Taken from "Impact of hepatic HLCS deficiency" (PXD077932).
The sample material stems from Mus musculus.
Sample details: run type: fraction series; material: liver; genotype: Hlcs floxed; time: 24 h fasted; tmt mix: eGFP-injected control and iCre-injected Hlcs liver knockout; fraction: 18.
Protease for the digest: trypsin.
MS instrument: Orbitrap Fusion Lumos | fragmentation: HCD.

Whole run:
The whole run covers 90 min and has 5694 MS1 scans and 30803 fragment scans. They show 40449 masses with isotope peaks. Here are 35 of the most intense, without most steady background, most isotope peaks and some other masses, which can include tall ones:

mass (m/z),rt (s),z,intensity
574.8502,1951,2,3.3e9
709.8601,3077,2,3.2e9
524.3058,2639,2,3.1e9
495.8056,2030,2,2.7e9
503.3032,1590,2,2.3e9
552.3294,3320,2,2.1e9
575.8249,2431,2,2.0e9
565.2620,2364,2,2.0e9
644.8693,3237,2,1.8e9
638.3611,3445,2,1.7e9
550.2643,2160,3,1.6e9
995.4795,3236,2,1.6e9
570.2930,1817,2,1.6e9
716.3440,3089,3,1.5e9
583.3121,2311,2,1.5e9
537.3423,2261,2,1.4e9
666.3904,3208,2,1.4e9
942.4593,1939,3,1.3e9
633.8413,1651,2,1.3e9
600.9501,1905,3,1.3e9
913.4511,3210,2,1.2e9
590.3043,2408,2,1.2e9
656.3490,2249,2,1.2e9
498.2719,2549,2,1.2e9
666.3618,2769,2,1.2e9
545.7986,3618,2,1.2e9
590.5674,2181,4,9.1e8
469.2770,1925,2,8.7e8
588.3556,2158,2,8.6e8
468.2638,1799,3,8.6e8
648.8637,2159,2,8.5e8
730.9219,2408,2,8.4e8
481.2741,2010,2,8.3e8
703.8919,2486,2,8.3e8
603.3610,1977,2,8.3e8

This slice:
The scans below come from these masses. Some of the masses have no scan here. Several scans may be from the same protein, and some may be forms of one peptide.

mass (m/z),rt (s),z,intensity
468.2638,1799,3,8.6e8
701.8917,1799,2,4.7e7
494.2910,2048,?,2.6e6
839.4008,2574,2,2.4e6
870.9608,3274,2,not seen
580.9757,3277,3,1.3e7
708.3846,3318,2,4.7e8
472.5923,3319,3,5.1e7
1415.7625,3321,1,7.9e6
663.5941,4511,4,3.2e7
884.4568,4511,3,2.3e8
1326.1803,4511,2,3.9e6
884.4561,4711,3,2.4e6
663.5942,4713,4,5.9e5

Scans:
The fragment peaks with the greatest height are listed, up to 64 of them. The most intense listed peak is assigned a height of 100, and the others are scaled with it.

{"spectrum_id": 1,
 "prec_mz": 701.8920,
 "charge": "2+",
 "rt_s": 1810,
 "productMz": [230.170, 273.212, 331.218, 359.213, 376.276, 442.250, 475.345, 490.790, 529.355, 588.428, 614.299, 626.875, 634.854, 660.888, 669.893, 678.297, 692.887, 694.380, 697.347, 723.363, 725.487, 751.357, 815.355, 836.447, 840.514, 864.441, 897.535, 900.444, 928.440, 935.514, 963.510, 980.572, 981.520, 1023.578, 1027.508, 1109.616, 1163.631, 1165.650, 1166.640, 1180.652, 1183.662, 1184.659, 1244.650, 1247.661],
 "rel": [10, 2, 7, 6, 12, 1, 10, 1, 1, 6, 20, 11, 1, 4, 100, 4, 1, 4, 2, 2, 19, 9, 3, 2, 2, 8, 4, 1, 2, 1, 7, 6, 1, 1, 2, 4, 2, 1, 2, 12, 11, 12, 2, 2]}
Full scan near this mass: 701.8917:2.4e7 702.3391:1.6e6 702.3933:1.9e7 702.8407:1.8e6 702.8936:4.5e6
Top candidate: (tmt)-EM(ox)GDHLVK(tmt)
Certainty: 99%
Source protein: 4-hydroxyphenylpyruvate dioxygenase (Hpd, P49429)
Labelled peaks: 376.276 is y1, 475.345 is y2, 588.428 is y3, 725.487 is y4, 840.514 is y5, 897.535 is y6, 359.213 is b1, 678.297 is b4, 815.355 is b5, 928.440 is b6, 1027.508 is b7, 980.572 is y7-CH4SO, 442.250 is b2-CH4SO, 614.299 is b4-CH4SO, 751.357 is b5-CH4SO, 864.441 is b6-CH4SO, 963.510 is b7-CH4SO, 331.218 is a1, 900.444 is a6, 669.893 is parent-CH4SO 2+, 692.887 is parent-H2O 2+, 230.170 is intact tag

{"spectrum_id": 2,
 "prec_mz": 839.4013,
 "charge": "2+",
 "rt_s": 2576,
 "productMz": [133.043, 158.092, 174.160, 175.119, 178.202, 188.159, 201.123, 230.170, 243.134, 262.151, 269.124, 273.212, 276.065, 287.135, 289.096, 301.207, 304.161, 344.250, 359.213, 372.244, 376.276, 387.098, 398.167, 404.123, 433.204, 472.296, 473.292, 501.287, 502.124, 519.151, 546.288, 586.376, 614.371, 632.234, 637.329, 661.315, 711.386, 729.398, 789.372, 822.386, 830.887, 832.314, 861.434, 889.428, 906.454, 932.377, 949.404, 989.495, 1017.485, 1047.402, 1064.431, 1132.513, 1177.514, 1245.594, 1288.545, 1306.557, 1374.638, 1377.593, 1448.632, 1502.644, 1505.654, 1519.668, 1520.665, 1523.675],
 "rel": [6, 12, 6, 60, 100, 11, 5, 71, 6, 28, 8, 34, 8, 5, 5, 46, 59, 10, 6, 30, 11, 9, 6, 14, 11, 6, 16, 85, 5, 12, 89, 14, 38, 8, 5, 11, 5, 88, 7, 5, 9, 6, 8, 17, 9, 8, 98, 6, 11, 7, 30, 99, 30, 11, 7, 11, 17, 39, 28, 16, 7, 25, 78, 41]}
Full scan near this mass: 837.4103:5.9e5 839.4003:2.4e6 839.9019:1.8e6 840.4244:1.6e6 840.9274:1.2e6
Top candidate: (tmt)-AAEIDC(cam)QDIEER
Certainty: 99%
Source protein: Spectrin beta chain, erythrocytic (Sptb, P15508)
Labelled peaks: 175.119 is y1, 304.161 is y2, 433.204 is y3, 546.288 is y4, 661.315 is y5, 789.372 is y6, 949.404 is y7, 1064.431 is y8, 1177.514 is y9, 1306.557 is y10, 1377.593 is y11, 301.207 is b1, 372.244 is b2, 501.287 is b3, 614.371 is b4, 729.398 is b5, 889.428 is b6, 1017.485 is b7, 1132.513 is b8, 1245.594 is b9, 1374.638 is b10, 158.092 is y1-NH3, 287.135 is y2-NH3, 932.377 is y7-NH3, 1047.402 is y8-NH3, 1288.545 is y10-H2O, 711.386 is b5-H2O, 273.212 is a1, 344.250 is a2, 473.292 is a3, 586.376 is a4, 861.434 is a6, 989.495 is a7, 830.887 is parent-NH3 2+, 243.134 is int(EI), 276.065 is int(DC(cam)), 289.096 is int(C(cam)Q), 404.123 is int(DC(cam)Q), 519.151 is int(DC(cam)QD), 133.043 is immonium C(cam), 230.170 is intact tag

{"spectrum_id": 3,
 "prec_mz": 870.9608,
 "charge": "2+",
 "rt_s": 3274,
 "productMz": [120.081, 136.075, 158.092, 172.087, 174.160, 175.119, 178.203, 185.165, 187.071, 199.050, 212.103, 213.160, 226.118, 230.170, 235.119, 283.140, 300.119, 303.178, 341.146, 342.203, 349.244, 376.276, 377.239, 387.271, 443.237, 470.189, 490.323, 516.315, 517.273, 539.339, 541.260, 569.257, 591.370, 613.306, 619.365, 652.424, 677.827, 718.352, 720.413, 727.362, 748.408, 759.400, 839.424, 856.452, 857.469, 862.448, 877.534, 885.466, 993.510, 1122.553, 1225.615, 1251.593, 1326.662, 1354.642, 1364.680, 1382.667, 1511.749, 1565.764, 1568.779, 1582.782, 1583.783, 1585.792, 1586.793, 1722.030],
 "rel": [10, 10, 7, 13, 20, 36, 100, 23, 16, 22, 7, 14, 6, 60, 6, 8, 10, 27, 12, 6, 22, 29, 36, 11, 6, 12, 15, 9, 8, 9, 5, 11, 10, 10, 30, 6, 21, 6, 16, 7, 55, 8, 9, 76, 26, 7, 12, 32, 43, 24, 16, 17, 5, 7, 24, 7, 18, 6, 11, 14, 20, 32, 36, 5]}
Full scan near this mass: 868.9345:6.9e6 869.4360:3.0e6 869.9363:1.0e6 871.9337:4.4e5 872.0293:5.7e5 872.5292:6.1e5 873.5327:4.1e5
Top candidate: (tmt)-FLEEHPGGEEVLR
Certainty: 99%
Source protein: Cytochrome b5 (Cyb5a, P56395)
Labelled peaks: 175.119 is y1, 387.271 is y3, 516.315 is y4, 759.400 is y7, 856.452 is y8, 993.510 is y9, 1122.553 is y10, 1251.593 is y11, 1364.680 is y12, 377.239 is b1, 490.323 is b2, 619.365 is b3, 748.408 is b4, 885.466 is b5, 1225.615 is b9, 613.306 is b9 2+, 1354.642 is b10, 677.827 is b10 2+, 727.362 is b11 2+, 158.092 is y1-NH3, 839.424 is y8-NH3, 718.352 is b11-H2O 2+, 349.244 is a1, 591.370 is a3, 720.413 is a4, 857.469 is a5, 862.448 is parent-NH3 2+, 185.165 is int(VL-CO), 187.071 is int(GE), 212.103 is int(PGG), 213.160 is int(VL), 235.119 is int(HP), 341.146 is int(PGGE), 342.203 is int(EVL), 470.189 is int(PGGEE), 569.257 is int(PGGEEV), 120.081 is immonium F, 230.170 is intact tag

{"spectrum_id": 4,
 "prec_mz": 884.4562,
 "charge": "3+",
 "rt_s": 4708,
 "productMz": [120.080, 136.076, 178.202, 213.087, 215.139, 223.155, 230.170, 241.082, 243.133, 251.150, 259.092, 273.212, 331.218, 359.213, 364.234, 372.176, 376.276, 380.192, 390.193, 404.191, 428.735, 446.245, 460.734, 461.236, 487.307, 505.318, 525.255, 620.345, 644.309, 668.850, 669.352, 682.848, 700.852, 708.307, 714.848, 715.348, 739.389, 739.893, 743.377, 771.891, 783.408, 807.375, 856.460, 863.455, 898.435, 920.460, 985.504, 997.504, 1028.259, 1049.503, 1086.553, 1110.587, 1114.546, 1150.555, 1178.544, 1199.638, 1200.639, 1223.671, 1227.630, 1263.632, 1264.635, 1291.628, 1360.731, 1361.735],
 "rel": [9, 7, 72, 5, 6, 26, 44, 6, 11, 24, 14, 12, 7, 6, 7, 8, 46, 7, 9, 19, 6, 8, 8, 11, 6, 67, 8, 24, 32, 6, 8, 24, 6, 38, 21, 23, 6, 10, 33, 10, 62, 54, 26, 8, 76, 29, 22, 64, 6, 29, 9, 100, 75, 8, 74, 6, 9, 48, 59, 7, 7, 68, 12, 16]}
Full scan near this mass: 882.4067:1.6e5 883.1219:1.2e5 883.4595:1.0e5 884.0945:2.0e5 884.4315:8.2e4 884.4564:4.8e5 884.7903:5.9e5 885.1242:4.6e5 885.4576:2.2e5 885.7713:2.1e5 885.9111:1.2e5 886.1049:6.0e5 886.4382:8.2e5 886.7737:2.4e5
Top candidate: (tmt)-ESM(ox)DVLEELHILVDYDEK(tmt)
Certainty: 99%
Source protein: 4-hydroxyphenylpyruvate dioxygenase (Hpd, P49429)
Labelled peaks: 376.276 is y1, 505.318 is y2, 620.345 is y3, 783.408 is y4, 898.435 is y5, 997.504 is y6, 1110.587 is y7, 1223.671 is y8, 1360.731 is y9, 359.213 is b1, 446.245 is b2, 708.307 is b4, 807.375 is b5, 920.460 is b6, 1049.503 is b7, 1178.544 is b8, 1291.628 is b9, 714.848 is b10 2+, 487.307 is y2-H2O, 644.309 is b4-CH4SO, 743.377 is b5-CH4SO, 856.460 is b6-CH4SO, 985.504 is b7-CH4SO, 1114.546 is b8-CH4SO, 1227.630 is b9-CH4SO, 331.218 is a1, 1150.555 is a8, 1263.632 is a9, 215.139 is int(LE-CO), 223.155 is int(LH-CO), 241.082 is int(EE-H2O), 243.133 is int(LE), 251.150 is int(LH), 259.092 is int(EE), 364.234 is int(LHI), 372.176 is int(LEE), 380.192 is int(ELH), 136.076 is immonium Y, 230.170 is intact tag, 715.348 is b10 2+ iso1, 1264.635 is a9 iso1, 1361.735 is y9 iso1

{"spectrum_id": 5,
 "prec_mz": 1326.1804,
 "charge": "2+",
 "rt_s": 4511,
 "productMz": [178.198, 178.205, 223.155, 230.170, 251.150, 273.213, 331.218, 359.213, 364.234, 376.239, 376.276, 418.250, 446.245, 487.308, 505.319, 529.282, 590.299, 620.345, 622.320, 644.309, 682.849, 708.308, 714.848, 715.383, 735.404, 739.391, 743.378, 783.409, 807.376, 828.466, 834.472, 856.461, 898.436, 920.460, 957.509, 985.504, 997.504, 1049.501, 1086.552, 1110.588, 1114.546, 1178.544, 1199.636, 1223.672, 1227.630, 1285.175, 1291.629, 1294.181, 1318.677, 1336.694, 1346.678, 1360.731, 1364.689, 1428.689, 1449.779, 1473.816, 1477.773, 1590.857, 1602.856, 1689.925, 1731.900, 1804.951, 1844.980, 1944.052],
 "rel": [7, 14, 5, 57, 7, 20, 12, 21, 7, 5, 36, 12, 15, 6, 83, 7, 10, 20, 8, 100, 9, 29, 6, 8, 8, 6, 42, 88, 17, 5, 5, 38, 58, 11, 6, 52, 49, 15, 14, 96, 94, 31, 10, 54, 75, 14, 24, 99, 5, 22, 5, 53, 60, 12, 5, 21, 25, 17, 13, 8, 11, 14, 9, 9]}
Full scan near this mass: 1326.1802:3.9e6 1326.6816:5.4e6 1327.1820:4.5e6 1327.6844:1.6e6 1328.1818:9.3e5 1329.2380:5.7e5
Same neutral mass as scan 4, in a different charge state, but 3 min earlier. The peaks in common include that scan's y2, y3, y4, y5, y6, y7, y8 and y9.
Top candidate: (tmt)-ESM(ox)DVLEELHILVDYDEK(tmt)
Certainty: 99%
Source protein: 4-hydroxyphenylpyruvate dioxygenase (Hpd, P49429)
Labelled peaks: 376.276 is y1, 505.319 is y2, 620.345 is y3, 783.409 is y4, 898.436 is y5, 997.504 is y6, 1110.588 is y7, 1223.672 is y8, 1360.731 is y9, 1473.816 is y10, 1602.856 is y11, 1731.900 is y12, 1844.980 is y13, 1944.052 is y14, 359.213 is b1, 446.245 is b2, 708.308 is b4, 807.376 is b5, 920.460 is b6, 1049.501 is b7, 1178.544 is b8, 1291.629 is b9, 1428.689 is b10, 714.848 is b10 2+, 487.308 is y2-H2O, 529.282 is b3-CH4SO, 644.309 is b4-CH4SO, 743.378 is b5-CH4SO, 856.461 is b6-CH4SO, 985.504 is b7-CH4SO, 1114.546 is b8-CH4SO, 1227.630 is b9-CH4SO, 1364.689 is b10-CH4SO, 1477.773 is b11-CH4SO, 1590.857 is b12-CH4SO, 1689.925 is b13-CH4SO, 1804.951 is b14-CH4SO, 331.218 is a1, 418.250 is a2, 1294.181 is parent-CH4SO 2+, 223.155 is int(LH-CO), 251.150 is int(LH), 364.234 is int(LHI), 230.170 is intact tag

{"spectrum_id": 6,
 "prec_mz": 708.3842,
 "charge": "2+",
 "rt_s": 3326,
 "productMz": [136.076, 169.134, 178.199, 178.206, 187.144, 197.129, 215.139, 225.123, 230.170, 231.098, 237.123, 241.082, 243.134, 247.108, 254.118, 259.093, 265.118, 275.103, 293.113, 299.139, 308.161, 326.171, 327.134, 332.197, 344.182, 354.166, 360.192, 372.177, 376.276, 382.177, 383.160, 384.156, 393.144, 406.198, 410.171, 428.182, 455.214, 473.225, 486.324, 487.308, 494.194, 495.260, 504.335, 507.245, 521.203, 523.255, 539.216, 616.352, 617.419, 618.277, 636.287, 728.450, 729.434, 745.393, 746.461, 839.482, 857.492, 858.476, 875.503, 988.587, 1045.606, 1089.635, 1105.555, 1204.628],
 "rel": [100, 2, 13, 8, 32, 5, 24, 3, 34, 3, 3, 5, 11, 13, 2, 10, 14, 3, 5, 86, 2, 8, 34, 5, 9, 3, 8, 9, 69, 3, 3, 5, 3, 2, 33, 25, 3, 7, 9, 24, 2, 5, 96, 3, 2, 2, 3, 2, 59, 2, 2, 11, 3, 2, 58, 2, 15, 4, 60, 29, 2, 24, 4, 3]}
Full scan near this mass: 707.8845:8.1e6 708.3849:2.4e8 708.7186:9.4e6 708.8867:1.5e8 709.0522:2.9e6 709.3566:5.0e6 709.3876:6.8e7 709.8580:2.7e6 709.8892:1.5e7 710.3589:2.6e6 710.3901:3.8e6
Top candidate: YYTLEEIQK(tmt)
Certainty: 99%
Source protein: Cytochrome b5 (Cyb5a, P56395)
Labelled peaks: 376.276 is y1, 504.335 is y2, 617.419 is y3, 746.461 is y4, 875.503 is y5, 988.587 is y6, 1089.635 is y7, 327.134 is b2, 428.182 is b3, 486.324 is y2-H2O, 487.308 is y2-NH3, 728.450 is y4-H2O, 729.434 is y4-NH3, 857.492 is y5-H2O, 858.476 is y5-NH3, 410.171 is b3-H2O, 523.255 is b4-H2O, 299.139 is a2, 187.144 is int(TL-CO), 197.129 is int(TL-H2O), 215.139 is int(TL), 225.123 is int(LE-H2O), 231.098 is int(EE-CO), 237.123 is int(YT-CO), 241.082 is int(EE-H2O), 243.134 is int(LE), 247.108 is int(YT-H2O), 259.093 is int(EE), 265.118 is int(YT), 326.171 is int(TLE-H2O), 344.182 is int(TLE), 354.166 is int(LEE-H2O), 372.177 is int(LEE), 473.225 is int(TLEE), 507.245 is int(YTLE), 136.076 is immonium Y, 230.170 is intact tag

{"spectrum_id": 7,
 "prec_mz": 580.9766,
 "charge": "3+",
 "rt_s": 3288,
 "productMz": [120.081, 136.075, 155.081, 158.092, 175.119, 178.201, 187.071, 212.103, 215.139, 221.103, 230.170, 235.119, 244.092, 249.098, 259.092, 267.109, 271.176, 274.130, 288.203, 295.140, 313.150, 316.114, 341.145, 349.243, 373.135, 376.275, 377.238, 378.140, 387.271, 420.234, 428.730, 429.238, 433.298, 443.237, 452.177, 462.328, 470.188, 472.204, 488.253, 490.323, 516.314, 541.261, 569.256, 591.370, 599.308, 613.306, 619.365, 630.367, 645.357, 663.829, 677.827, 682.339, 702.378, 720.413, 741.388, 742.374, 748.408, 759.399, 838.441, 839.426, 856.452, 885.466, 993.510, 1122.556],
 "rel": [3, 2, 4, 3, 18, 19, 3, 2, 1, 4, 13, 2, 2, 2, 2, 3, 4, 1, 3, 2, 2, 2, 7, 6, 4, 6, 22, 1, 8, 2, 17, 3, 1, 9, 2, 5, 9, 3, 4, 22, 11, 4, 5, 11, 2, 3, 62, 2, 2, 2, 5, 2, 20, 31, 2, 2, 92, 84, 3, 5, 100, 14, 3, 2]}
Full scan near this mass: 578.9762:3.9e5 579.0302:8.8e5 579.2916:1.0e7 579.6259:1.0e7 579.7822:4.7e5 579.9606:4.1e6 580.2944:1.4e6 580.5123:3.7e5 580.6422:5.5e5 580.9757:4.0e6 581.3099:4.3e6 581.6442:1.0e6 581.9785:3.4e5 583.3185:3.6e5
Same neutral mass as scan 3, at another charge and at about the same time. Recurring here: that scan's b10 2+, y1, y3, y4, y7, y8, y9 and y10.
Top candidate: (tmt)-FLEEHPGGEEVLR
Certainty: 99%
Source protein: Cytochrome b5 (Cyb5a, P56395)
Labelled peaks: 175.119 is y1, 288.203 is y2, 387.271 is y3, 516.314 is y4, 645.357 is y5, 702.378 is y6, 759.399 is y7, 856.452 is y8, 428.730 is y8 2+, 993.510 is y9, 1122.556 is y10, 377.238 is b1, 490.323 is b2, 619.365 is b3, 748.408 is b4, 885.466 is b5, 443.237 is b5 2+, 613.306 is b9 2+, 677.827 is b10 2+, 158.092 is y1-NH3, 271.176 is y2-NH3, 741.388 is y7-H2O, 742.374 is y7-NH3, 838.441 is y8-H2O, 839.426 is y8-NH3, 488.253 is y9-H2O 2+, 349.243 is a1, 462.328 is a2, 591.370 is a3, 720.413 is a4, 155.081 is int(PG), 187.071 is int(GE), 212.103 is int(PGG), 235.119 is int(HP), 244.092 is int(GGE), 249.098 is int(EH-H2O), 259.092 is int(EE), 267.109 is int(EH), 316.114 is int(GEE), 341.145 is int(PGGE), 373.135 is int(GGEE), 470.188 is int(PGGEE), 569.256 is int(PGGEEV), 120.081 is immonium F, 230.170 is intact tag

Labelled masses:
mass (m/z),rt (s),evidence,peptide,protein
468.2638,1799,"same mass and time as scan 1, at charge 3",(tmt)-EM(ox)GDHLVK(tmt),Hpd
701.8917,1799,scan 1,(tmt)-EM(ox)GDHLVK(tmt),Hpd
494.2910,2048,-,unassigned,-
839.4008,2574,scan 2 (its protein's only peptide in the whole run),(tmt)-AAEIDC(cam)QDIEER,Sptb (rests on one peptide)
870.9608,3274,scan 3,(tmt)-FLEEHPGGEEVLR,Cyb5a
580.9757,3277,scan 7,(tmt)-FLEEHPGGEEVLR,Cyb5a
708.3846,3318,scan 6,YYTLEEIQK(tmt),Cyb5a
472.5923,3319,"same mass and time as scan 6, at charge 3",YYTLEEIQK(tmt),Cyb5a
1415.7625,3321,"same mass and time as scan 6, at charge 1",YYTLEEIQK(tmt),Cyb5a
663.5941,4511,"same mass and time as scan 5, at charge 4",(tmt)-ESM(ox)DVLEELHILVDYDEK(tmt),Hpd
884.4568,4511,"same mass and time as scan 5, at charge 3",(tmt)-ESM(ox)DVLEELHILVDYDEK(tmt),Hpd
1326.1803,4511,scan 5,(tmt)-ESM(ox)DVLEELHILVDYDEK(tmt),Hpd
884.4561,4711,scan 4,(tmt)-ESM(ox)DVLEELHILVDYDEK(tmt),Hpd
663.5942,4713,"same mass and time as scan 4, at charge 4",(tmt)-ESM(ox)DVLEELHILVDYDEK(tmt),Hpd

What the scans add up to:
- Scans 1, 4 and 5: 2 peptides of 4-hydroxyphenylpyruvate dioxygenase (Hpd, P49429). These scans cover residues 81-88 and 312-329 of its 393 residues.
- Scans 3, 6 and 7: 2 peptides of Cytochrome b5 (Cyb5a, P56395). These scans cover residues 11-19 and 40-52 of its 134 residues.